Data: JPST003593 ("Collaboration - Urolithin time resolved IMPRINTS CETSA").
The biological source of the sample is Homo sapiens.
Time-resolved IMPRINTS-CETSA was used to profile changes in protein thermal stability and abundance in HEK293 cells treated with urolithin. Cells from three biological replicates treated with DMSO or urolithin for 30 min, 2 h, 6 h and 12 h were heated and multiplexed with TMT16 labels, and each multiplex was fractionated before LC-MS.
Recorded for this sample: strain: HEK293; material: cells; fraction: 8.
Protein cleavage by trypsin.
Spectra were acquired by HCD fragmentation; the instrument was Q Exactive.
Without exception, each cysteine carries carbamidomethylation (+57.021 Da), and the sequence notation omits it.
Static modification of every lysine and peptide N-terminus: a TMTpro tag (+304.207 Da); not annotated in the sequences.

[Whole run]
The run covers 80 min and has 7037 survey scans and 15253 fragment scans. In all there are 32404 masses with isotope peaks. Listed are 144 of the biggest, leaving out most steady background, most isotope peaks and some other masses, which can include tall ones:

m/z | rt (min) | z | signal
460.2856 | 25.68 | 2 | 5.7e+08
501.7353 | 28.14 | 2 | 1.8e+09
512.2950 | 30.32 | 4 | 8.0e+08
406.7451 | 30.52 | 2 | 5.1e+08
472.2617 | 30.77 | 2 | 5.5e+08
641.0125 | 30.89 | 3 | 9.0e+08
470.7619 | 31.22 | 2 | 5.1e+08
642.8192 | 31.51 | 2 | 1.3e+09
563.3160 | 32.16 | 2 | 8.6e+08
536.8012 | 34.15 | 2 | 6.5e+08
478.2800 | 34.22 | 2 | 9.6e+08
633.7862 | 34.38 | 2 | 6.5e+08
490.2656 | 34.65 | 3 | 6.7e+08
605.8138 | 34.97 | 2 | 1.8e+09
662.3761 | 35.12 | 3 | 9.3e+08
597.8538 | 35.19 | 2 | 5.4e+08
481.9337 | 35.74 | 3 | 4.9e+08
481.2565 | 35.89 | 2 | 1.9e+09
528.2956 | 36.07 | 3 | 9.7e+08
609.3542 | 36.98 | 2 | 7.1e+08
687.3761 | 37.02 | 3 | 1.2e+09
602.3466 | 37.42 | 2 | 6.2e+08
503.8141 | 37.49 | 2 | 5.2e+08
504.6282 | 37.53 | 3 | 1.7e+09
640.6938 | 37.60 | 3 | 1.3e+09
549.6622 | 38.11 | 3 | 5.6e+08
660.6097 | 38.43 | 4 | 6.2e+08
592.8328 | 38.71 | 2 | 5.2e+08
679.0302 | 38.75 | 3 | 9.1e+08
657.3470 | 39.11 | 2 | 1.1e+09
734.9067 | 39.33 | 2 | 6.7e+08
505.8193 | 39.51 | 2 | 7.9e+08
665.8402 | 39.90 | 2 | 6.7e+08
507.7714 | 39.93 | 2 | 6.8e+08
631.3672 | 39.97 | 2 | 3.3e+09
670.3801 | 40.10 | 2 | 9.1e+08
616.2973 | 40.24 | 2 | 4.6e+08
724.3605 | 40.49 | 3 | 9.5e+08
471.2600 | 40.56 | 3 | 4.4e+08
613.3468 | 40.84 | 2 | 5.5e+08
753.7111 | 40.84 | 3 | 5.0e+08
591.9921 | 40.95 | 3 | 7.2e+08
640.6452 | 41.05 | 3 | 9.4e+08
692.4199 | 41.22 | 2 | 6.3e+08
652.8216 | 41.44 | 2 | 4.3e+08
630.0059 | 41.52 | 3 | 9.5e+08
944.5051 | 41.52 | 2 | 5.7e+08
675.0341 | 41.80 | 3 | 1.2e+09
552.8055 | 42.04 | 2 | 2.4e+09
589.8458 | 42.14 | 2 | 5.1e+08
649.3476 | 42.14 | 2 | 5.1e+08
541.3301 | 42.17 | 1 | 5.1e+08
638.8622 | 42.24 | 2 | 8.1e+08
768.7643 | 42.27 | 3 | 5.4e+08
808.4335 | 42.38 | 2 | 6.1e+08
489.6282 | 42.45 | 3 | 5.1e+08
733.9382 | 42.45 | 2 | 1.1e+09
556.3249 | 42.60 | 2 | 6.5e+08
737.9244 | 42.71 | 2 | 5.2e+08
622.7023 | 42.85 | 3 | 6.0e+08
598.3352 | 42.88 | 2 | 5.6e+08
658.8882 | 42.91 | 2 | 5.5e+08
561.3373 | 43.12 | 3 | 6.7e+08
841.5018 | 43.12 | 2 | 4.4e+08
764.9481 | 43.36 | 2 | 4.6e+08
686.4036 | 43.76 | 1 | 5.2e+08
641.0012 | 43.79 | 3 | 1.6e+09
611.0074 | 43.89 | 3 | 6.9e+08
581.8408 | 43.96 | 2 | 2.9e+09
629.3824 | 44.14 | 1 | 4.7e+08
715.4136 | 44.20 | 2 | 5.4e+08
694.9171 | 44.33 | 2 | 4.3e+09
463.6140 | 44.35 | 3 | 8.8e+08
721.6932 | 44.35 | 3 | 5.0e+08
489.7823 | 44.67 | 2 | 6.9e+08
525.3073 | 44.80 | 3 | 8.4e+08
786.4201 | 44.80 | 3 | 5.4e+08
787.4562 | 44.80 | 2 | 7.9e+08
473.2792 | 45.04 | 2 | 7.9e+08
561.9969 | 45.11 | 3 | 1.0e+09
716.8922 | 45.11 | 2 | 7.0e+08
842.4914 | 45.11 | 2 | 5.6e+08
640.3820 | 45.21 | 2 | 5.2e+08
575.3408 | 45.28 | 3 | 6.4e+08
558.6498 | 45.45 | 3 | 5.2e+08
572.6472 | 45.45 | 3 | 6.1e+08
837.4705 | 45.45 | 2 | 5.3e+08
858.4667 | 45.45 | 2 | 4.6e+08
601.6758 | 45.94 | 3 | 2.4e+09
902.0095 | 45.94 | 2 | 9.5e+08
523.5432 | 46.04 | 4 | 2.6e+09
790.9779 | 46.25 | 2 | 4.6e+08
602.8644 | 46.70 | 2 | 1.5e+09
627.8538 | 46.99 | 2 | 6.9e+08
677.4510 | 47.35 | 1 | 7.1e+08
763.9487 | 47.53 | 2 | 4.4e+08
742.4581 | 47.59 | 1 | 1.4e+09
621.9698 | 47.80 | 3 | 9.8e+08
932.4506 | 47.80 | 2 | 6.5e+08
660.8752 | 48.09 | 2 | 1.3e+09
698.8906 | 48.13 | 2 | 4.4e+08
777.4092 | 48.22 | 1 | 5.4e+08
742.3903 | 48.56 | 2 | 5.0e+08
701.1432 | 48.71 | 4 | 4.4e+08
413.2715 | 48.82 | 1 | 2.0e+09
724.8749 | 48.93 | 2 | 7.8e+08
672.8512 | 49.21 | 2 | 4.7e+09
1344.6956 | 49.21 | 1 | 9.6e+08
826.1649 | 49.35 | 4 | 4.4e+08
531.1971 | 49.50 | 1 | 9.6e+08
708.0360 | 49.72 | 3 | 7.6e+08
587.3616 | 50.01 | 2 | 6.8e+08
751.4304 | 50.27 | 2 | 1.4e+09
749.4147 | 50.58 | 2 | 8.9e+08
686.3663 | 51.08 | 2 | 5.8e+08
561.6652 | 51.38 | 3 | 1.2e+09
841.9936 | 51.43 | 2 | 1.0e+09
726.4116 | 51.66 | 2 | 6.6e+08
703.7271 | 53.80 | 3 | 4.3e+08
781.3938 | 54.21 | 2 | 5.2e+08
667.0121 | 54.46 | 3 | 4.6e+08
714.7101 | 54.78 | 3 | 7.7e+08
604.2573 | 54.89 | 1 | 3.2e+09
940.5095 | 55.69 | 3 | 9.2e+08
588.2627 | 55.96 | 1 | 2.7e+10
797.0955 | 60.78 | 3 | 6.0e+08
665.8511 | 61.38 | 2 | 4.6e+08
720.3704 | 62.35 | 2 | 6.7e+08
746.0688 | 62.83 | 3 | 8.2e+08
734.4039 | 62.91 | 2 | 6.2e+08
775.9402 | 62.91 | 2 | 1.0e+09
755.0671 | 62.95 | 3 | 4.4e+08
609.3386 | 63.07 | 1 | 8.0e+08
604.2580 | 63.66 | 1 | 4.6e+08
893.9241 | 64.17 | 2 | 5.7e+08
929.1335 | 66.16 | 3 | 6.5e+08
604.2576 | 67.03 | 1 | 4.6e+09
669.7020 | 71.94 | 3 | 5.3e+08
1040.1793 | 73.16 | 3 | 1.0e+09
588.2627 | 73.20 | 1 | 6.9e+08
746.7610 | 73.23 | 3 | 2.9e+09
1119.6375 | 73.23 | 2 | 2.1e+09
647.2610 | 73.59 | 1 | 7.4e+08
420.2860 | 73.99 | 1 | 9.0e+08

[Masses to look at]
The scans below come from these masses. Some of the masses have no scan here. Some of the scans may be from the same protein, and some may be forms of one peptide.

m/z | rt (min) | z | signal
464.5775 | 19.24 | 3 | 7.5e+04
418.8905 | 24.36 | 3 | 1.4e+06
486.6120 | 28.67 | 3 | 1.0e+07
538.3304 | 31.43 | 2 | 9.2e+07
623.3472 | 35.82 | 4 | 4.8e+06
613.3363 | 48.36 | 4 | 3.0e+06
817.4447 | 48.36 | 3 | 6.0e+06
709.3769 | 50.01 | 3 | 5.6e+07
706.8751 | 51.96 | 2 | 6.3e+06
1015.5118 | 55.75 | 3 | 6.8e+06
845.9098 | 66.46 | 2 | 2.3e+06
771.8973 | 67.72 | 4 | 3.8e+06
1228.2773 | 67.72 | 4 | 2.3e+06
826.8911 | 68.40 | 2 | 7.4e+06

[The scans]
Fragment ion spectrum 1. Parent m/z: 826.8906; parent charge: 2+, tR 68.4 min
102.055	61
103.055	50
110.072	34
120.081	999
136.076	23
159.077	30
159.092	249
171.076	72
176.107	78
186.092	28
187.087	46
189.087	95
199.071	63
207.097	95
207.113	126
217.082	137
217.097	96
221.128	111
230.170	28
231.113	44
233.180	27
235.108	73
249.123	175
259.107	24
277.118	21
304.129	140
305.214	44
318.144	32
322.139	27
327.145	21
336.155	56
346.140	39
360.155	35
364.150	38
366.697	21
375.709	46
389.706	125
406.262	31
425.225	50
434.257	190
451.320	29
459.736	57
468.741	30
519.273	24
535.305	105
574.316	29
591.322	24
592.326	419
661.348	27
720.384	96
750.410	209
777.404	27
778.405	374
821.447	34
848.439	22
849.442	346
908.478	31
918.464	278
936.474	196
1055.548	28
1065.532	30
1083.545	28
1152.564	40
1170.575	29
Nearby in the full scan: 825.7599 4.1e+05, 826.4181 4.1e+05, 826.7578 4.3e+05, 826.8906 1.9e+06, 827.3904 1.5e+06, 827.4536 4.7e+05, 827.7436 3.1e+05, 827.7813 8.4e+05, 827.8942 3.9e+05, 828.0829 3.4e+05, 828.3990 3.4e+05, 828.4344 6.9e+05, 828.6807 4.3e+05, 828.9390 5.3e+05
Rank 1: ETGWASFSEFTS
Assignment confidence: 99%
Protein: Serine/threonine-protein phosphatase 6 regulatory subunit 3 (PPP6R3, Q5H9R7)
Assigned peaks: 207.097 y2, 434.257 b1, 535.305 b2, 592.326 b3, 778.405 b4, 849.442 b5, 936.474 b6, 1083.545 b7, 1170.575 b8, 189.087 y2-H2O, 336.155 y3-H2O, 574.316 b3-H2O, 918.464 b6-H2O, 1065.532 b7-H2O, 1152.564 b8-H2O, 406.262 a1, 750.410 a4, 821.447 a5, 908.478 a6, 1055.548 a7, 159.077 int(TG), 199.071 int(SE-H2O), 207.113 int(SF-CO), 217.082 int(SE), 217.097 int(SF-H2O), 221.128 int(FT-CO), 231.113 int(FT-H2O), 235.108 int(SF), 249.123 int(FT), 259.107 int(EF-H2O), 277.118 int(EF), 304.129 int(SFS-H2O), 322.139 int(SFS), 346.140 int(FSE-H2O), 364.150 int(FSE), 102.055 imm(E), 120.081 imm(F), 159.092 imm(W), 305.214 tag ion

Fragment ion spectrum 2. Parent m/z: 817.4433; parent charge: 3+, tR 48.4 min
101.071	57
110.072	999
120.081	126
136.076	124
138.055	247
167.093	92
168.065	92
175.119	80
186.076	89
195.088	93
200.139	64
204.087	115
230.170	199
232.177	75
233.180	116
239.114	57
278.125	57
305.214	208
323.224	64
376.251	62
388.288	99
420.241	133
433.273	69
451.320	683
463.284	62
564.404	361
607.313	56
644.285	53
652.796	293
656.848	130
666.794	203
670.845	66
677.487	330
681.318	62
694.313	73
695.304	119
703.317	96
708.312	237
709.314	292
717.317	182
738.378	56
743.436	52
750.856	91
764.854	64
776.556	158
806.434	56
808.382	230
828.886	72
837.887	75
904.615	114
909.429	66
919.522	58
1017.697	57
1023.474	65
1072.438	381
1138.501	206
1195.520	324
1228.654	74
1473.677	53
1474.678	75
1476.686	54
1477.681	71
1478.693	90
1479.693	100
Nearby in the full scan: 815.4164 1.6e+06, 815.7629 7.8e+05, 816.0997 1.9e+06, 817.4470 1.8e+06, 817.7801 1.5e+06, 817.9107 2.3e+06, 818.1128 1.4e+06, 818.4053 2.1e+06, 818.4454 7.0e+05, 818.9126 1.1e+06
Rank 1: DCEVTNDGHTIQVILK
Assignment confidence: 99%
Protein: Carbonic anhydrase-related protein (CA8, P35219)
Assigned peaks: 451.320 y1, 564.404 y2, 677.487 y3, 776.556 y4, 904.615 y5, 1017.697 y6, 420.241 b1, 709.314 b3, 808.382 b4, 909.429 b5, 1023.474 b6, 1138.501 b7, 1195.520 b8, 666.794 b9^2, 717.317 b10^2, 837.887 b12^2, 708.312 b10-H2O^2, 764.854 b11-H2O^2, 828.886 b12-H2O^2, 681.318 a3, 167.093 int(GH-CO), 195.088 int(GH), 239.114 int(HT), 101.071 imm(Q), 110.072 imm(H), 305.214 tag ion

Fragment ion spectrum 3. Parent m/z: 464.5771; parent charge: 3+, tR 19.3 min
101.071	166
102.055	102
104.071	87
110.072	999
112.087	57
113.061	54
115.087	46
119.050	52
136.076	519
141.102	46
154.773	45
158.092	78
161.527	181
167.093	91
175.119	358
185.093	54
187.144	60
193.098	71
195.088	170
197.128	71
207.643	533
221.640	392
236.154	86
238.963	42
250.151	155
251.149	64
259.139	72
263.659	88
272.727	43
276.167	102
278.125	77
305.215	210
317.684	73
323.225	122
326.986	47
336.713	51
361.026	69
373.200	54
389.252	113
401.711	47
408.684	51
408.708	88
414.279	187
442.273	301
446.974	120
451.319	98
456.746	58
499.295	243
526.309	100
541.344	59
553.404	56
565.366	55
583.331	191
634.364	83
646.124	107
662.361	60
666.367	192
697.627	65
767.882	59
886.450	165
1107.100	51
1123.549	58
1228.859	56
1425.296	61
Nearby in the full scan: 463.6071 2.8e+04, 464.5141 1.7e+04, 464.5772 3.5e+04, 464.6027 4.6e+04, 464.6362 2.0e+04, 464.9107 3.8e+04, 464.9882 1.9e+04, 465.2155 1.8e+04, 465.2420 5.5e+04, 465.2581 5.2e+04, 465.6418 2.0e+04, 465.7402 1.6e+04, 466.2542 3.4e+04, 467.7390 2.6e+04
Rank 1: HGYM(ox)GHLTR
Assignment confidence: 99%
Protein: Serine/threonine-protein phosphatase 6 regulatory subunit 3 (PPP6R3, Q5H9R7)
Assigned peaks: 175.119 y1, 276.167 y2, 389.252 y3, 526.309 y4, 263.659 y4^2, 583.331 y5, 442.273 b1, 221.640 b1^2, 499.295 b2, 250.151 b2^2, 662.361 b3, 158.092 y1-NH3, 259.139 y2-NH3, 666.367 y6-CH4SO, 886.450 y8-CH4SO, 414.279 a1, 634.364 a3, 167.093 int(GH-CO), 195.088 int(GH), 251.149 int(HL), 110.072 imm(H), 112.087 imm(R-NH3), 136.076 imm(Y), 305.215 tag ion

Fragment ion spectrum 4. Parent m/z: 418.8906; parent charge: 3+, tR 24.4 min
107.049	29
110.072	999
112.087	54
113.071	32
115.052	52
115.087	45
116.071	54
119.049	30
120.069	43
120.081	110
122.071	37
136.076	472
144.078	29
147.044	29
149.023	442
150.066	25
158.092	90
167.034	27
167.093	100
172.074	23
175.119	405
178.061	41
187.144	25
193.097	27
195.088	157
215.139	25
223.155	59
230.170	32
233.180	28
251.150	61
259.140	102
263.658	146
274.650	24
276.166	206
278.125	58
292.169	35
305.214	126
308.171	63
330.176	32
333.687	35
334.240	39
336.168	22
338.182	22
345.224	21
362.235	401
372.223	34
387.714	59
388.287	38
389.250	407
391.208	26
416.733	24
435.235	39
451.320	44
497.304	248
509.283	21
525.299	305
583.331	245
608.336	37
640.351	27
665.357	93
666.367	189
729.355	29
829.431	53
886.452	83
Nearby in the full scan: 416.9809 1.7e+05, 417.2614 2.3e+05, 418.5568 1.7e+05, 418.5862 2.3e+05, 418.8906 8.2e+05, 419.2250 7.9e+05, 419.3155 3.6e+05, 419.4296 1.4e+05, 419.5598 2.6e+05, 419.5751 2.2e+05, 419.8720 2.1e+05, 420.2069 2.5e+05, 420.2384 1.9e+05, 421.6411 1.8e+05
Against scan 3, this peptide measures about 137.06 Da lighter. Shared peaks include that scan's y1, y2, y3, y4^2 and y5. Shifted by that mass: scan 3's b2 to 362.235 (b1 here), b3 to 525.299 (b2 here).
Rank 1: GYM(ox)GHLTR
Assignment confidence: 99%
Protein: Serine/threonine-protein phosphatase 6 regulatory subunit 3 (PPP6R3, Q5H9R7) (or a close relative)
Assigned peaks: 175.119 y1, 276.166 y2, 389.250 y3, 263.658 y4^2, 583.331 y5, 292.169 y5^2, 362.235 b1, 525.299 b2, 729.355 b4, 158.092 y1-NH3, 259.140 y2-NH3, 372.223 y3-NH3, 509.283 y4-NH3, 666.367 y6-CH4SO, 829.431 y7-CH4SO, 608.336 b3-CH4SO, 665.357 b4-CH4SO, 334.240 a1, 497.304 a2, 167.093 int(GH-CO), 187.144 int(LT-CO), 195.088 int(GH), 215.139 int(LT), 223.155 int(HL-CO), 251.150 int(HL), 308.171 int(GHL), 110.072 imm(H), 112.087 imm(R-NH3), 136.076 imm(Y), 305.214 tag ion

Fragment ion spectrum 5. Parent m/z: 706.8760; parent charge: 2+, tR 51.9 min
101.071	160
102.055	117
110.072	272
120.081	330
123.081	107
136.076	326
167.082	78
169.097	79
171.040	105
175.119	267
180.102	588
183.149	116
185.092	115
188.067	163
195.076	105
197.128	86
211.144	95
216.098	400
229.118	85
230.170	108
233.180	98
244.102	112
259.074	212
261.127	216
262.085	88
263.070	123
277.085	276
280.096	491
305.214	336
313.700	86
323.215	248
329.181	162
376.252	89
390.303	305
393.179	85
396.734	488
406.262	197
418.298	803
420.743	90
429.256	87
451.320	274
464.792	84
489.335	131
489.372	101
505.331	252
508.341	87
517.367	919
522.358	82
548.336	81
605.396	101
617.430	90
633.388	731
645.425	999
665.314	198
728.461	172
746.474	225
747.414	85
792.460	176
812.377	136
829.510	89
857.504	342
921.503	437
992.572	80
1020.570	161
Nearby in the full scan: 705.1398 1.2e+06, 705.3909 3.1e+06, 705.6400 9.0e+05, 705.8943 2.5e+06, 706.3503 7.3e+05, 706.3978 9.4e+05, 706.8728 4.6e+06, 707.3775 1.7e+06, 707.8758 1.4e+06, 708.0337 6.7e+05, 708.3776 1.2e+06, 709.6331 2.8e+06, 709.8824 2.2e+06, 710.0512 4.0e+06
Rank 1: LVQM(ox)EVLM(ox)N
Assignment confidence: 99%
Protein: Nuclear pore complex protein Nup93 (NUP93, Q8N1F7)
Assigned peaks: 280.096 y2, 393.179 y3, 418.298 b1, 517.367 b2, 645.425 b3, 792.460 b4, 921.503 b5, 1020.570 b6, 216.098 y2-CH4SO, 262.085 y2-H2O, 263.070 y2-NH3, 329.181 y3-CH4SO, 728.461 b4-CH4SO, 857.504 b5-CH4SO, 390.303 a1, 489.372 a2, 617.430 a3, 992.572 a6, 101.071 imm(Q), 102.055 imm(E), 305.214 tag ion

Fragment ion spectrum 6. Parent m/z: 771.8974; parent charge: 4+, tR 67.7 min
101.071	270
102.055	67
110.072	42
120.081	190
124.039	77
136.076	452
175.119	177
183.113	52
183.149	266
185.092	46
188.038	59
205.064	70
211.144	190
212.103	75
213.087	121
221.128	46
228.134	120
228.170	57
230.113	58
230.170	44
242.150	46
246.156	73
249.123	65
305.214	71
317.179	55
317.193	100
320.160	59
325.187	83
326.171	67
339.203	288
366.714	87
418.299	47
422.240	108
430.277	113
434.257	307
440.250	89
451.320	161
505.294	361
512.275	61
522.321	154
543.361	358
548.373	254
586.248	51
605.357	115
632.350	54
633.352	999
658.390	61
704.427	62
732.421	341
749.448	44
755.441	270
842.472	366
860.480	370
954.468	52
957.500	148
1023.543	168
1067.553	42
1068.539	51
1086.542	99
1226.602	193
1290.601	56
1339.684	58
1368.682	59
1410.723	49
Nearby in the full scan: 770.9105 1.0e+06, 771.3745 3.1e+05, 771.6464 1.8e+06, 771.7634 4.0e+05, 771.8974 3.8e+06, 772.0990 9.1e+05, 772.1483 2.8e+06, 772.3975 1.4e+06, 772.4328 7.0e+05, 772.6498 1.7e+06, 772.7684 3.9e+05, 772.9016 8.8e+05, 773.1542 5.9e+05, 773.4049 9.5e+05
Rank 1: EAQVQYPLQTFAIGM(ox)EDSPDLLAAR selected as M+1
Assignment confidence: 99%
Protein: Asparagine synthetase [glutamine-hydrolyzing] (ASNS, P08243)
Assigned peaks: 175.119 y1, 246.156 y2, 317.193 y3, 430.277 y4, 543.361 y5, 658.390 y6, 755.441 y7, 842.472 y8, 957.500 y9, 1086.542 y10, 1290.601 y12, 434.257 b1, 505.294 b2, 633.352 b3, 732.421 b4, 860.480 b5, 1023.543 b6, 1068.539 y10-H2O, 1226.602 y12-CH4SO, 1339.684 y13-CH4SO, 1410.723 y14-CH4SO, 605.357 a3, 704.427 a4, 183.149 int(PL-CO), 185.092 int(SP), 205.064 int(GM(ox)), 211.144 int(PL), 212.103 int(QT-H2O), 213.087 int(PD), 221.128 int(TF-CO), 228.134 int(QV), 230.113 int(QT), 242.150 int(LQ), 249.123 int(TF), 320.160 int(TFA), 326.171 int(PDL), 339.203 int(PLQ), 440.250 int(PLQT), 101.071 imm(Q), 102.055 imm(E), 120.081 imm(F), 136.076 imm(Y), 305.214 tag ion

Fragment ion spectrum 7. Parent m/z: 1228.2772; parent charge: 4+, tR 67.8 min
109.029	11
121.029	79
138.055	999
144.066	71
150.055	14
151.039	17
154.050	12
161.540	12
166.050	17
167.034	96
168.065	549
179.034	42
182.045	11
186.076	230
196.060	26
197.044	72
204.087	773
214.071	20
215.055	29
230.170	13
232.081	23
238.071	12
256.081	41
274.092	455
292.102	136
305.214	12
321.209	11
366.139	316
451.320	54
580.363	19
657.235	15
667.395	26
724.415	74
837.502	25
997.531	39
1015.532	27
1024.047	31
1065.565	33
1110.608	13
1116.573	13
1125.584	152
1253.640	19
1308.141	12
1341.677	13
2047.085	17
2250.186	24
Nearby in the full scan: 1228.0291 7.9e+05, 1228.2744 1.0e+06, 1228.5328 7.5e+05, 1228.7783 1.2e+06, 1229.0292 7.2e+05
Rank 1: N(HexNAc5Hex6NeuAc3)SSLCALCIGSEK selected as M+2
Assignment confidence: 90%
Protein: Serotransferrin (TF, Q29443, Bos taurus), a common contaminant
Assigned peaks: 451.320 y1, 580.363 y2, 667.395 y3, 724.415 y4, 837.502 y5, 997.531 y6, 1110.608 y7, 1341.677 y9, 138.055 oxonium HexNAc fragment, 144.066 oxonium HexNAc fragment, 168.065 oxonium HexNAc-2H2O, 186.076 oxonium HexNAc-H2O, 204.087 oxonium HexNAc, 274.092 oxonium NeuAc-H2O, 292.102 oxonium NeuAc, 366.139 oxonium HexHexNAc, 657.235 oxonium HexHexNAcNeuAc, 1024.047 Y0^2, 1125.584 Y1^2, 1308.141 Y3^2, 2047.085 Y0, 305.214 tag ion

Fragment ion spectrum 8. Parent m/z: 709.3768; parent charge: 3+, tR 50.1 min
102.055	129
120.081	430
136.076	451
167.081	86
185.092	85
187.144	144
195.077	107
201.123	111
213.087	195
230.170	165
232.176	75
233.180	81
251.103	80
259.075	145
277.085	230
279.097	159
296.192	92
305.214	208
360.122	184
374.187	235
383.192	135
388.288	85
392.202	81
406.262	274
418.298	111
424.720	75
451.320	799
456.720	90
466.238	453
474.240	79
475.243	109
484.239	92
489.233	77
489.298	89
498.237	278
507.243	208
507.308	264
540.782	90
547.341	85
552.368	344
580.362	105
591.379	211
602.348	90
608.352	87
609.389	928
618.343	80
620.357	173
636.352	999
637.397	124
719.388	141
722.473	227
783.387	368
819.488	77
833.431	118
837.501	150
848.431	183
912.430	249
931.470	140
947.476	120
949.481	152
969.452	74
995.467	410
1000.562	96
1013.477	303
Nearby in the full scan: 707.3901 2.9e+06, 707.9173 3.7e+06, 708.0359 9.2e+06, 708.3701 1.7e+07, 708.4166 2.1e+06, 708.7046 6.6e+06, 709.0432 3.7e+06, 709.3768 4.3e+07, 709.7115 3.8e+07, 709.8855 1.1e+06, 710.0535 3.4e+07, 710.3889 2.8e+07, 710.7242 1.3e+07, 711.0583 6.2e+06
Rank 1: TTEM(ox)ETIYDLGTK
Assignment confidence: 99%
Protein: RuvB-like 2 (RUVBL2, Q9Y230)
Assigned peaks: 451.320 y1, 552.368 y2, 609.389 y3, 722.473 y4, 837.501 y5, 1000.562 y6, 406.262 b1, 507.308 b2, 636.352 b3, 783.387 b4, 912.430 b5, 1013.477 b6, 591.379 y3-H2O, 296.192 y3-H2O^2, 819.488 y5-H2O, 489.298 b2-H2O, 618.343 b3-H2O, 719.388 b4-CH4SO, 848.431 b5-CH4SO, 949.481 b6-CH4SO, 995.467 b6-H2O, 608.352 a3, 251.103 int(YD-CO), 259.075 int(EM(ox)-H2O), 277.085 int(EM(ox)), 279.097 int(YD), 507.243 int(ETIY), 102.055 imm(E), 136.076 imm(Y), 305.214 tag ion

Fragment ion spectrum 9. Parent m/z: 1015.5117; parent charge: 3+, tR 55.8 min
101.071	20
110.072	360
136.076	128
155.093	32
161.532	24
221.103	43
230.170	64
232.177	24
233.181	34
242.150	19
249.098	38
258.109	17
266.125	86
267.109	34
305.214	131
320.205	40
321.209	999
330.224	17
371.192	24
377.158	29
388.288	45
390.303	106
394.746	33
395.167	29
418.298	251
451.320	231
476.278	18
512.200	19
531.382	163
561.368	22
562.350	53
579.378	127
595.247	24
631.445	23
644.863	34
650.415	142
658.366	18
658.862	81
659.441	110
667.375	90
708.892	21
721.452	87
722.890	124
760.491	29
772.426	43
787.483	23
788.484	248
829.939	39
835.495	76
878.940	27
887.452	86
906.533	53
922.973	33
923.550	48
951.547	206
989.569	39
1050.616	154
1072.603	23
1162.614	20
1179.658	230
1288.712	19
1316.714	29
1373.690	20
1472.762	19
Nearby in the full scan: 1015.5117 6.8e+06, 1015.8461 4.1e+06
Rank 1: ILQEYVEHQVDDAM(ox)M(ox)ANAAQK
Assignment confidence: 99%
Protein: Asparagine synthetase [glutamine-hydrolyzing] (ASNS, P08243)
Assigned peaks: 451.320 y1, 579.378 y2, 650.415 y3, 721.452 y4, 835.495 y5, 906.533 y6, 418.298 b1, 531.382 b2, 659.441 b3, 788.484 b4, 951.547 b5, 1050.616 b6, 1179.658 b7, 1316.714 b8, 658.862 b8^2, 722.890 b9^2, 772.426 b10^2, 829.939 b11^2, 887.452 b12^2, 922.973 b13^2, 561.368 y2-H2O, 562.350 y2-NH3, 989.569 y7-CH4SO, 878.940 b12-NH3^2, 390.303 a1, 631.445 a3, 760.491 a4, 923.550 a5, 242.150 int(LQ), 249.098 int(EH-H2O), 258.109 int(QE), 266.125 int(HQ), 267.109 int(EH), 371.192 int(LQE), 377.158 int(EHQ-H2O), 395.167 int(EHQ), 101.071 imm(Q), 110.072 imm(H), 136.076 imm(Y), 305.214 tag ion

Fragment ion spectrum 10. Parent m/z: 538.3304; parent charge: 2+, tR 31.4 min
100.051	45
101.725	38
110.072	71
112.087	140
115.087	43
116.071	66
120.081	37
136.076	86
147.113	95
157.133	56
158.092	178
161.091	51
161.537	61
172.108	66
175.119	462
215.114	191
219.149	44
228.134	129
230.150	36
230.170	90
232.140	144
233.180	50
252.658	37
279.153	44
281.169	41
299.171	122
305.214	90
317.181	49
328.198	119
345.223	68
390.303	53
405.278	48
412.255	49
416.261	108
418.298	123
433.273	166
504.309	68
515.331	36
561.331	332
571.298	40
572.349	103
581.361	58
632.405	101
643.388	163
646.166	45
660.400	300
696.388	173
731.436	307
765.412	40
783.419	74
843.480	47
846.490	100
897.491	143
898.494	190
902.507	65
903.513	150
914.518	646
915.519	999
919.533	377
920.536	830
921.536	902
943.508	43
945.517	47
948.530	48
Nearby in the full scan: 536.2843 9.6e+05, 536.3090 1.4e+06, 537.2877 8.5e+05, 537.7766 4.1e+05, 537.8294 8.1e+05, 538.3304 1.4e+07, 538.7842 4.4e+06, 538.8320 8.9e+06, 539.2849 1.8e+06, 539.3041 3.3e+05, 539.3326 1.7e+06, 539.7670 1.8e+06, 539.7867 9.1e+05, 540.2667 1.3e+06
Rank 1: QAGVAIGR
Assignment confidence: 99%
Protein: PHD finger-like domain-containing protein 5A (PHF5A, Q7RTV0)
Assigned peaks: 175.119 y1, 232.140 y2, 345.223 y3, 416.261 y4, 515.331 y5, 572.349 y6, 643.388 y7, 433.273 b1, 504.309 b2, 561.331 b3, 660.400 b4, 731.436 b5, 158.092 y1-NH3, 215.114 y2-NH3, 328.198 y3-NH3, 405.278 a1, 632.405 a4, 228.134 int(AGV), 299.171 int(AGVA), 112.087 imm(R-NH3), 305.214 tag ion

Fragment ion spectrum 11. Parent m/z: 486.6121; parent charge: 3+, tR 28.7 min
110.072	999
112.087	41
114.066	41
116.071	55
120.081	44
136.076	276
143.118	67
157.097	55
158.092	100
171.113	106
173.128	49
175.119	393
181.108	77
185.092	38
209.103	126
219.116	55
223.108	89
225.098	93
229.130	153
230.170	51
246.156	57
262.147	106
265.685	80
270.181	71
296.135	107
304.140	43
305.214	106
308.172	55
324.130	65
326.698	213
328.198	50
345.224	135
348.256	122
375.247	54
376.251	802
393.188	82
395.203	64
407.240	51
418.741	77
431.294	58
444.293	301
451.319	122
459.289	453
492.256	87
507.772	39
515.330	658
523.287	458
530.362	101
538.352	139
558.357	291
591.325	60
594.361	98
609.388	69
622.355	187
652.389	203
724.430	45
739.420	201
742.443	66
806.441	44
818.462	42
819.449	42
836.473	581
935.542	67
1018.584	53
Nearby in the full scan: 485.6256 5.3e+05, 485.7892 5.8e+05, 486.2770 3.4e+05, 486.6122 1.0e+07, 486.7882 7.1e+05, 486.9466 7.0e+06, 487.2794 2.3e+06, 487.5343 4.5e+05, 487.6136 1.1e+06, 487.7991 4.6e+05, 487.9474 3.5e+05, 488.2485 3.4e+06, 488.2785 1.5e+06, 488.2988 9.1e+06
Rank 1: AM(ox)VPSHAVVAR
Assignment confidence: 99%
Protein: Serotransferrin (TF, Q29443, Bos taurus), a common contaminant
Assigned peaks: 175.119 y1, 246.156 y2, 345.224 y3, 444.293 y4, 515.330 y5, 652.389 y6, 326.698 y6^2, 739.420 y7, 836.473 y8, 418.741 y8^2, 935.542 y9, 376.251 b1, 523.287 b2, 622.355 b3, 806.441 b5, 507.772 b7^2, 158.092 y1-NH3, 229.130 y2-NH3, 328.198 y3-NH3, 818.462 y8-H2O, 819.449 y8-NH3, 1018.584 y10-CH4SO, 459.289 b2-CH4SO, 558.357 b3-CH4SO, 742.443 b5-CH4SO, 348.256 a1, 594.361 a3, 143.118 int(AV-CO), 157.097 int(PS-CO), 171.113 int(AV), 181.108 int(HA-CO), 185.092 int(PS), 209.103 int(HA), 225.098 int(SH), 270.181 int(AVV), 296.135 int(SHA), 308.172 int(HAV), 393.188 int(PSHA), 395.203 int(SHAV), 407.240 int(HAVV), 492.256 int(PSHAV), 591.325 int(PSHAVV), 110.072 imm(H), 112.087 imm(R-NH3), 305.214 tag ion

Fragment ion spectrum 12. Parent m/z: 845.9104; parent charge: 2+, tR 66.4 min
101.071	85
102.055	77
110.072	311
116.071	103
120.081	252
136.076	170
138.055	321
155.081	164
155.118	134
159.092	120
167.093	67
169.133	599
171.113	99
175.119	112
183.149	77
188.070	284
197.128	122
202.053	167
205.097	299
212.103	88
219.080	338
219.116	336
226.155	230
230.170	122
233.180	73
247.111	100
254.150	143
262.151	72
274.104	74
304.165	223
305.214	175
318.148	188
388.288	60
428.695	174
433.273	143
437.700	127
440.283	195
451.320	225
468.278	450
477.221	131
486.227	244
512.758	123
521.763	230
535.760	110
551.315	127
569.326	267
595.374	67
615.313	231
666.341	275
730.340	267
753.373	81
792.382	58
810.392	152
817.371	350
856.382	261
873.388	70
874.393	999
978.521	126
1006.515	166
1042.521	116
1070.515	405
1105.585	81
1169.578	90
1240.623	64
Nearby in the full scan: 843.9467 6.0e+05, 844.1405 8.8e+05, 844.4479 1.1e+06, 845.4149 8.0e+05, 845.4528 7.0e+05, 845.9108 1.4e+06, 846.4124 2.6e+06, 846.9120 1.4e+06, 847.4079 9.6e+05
Rank 1: unidentified

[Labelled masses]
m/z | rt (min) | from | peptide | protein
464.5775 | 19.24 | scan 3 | HGYM(ox)GHLTR | PPP6R3
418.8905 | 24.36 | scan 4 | GYM(ox)GHLTR | PPP6R3 (or a close relative)
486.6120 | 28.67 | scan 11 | AM(ox)VPSHAVVAR | TF of Bos taurus, a contaminant
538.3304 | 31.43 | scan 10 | QAGVAIGR | PHF5A
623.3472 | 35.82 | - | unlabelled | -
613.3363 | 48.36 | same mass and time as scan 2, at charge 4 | DCEVTNDGHTIQVILK | CA8
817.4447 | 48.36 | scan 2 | DCEVTNDGHTIQVILK | CA8
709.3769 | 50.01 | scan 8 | TTEM(ox)ETIYDLGTK | RUVBL2
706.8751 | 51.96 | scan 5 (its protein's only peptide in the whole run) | LVQM(ox)EVLM(ox)N | NUP93 (rests on one peptide)
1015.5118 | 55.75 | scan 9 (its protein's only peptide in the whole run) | ILQEYVEHQVDDAM(ox)M(ox)ANAAQK | ASNS (rests on one peptide)
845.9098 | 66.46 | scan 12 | unlabelled | -
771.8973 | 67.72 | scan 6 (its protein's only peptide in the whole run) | EAQVQYPLQTFAIGM(ox)EDSPDLLAAR selected as M+1 | ASNS (rests on one peptide)
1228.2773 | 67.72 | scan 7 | N(HexNAc5Hex6NeuAc3)SSLCALCIGSEK selected as M+2 | TF of Bos taurus, a contaminant
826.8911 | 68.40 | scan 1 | ETGWASFSEFTS | PPP6R3

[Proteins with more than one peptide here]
- Scans 1, 3 and 4: 3 peptides of Serine/threonine-protein phosphatase 6 regulatory subunit 3 (PPP6R3, Q5H9R7). These scans cover residues 455-463 and 717-728 of its 873 residues. 1 of the peptides could also come from a close relative.
- Scans 6 and 9: 2 peptides of Asparagine synthetase [glutamine-hydrolyzing] (ASNS, P08243). These scans cover residues 276-300 and 484-504 of its 561 residues.
- Scans 7 and 11: 2 peptides of Serotransferrin (TF, Q29443, Bos taurus), a common contaminant. These scans cover residues 267-277 and 514-526 of its 704 residues.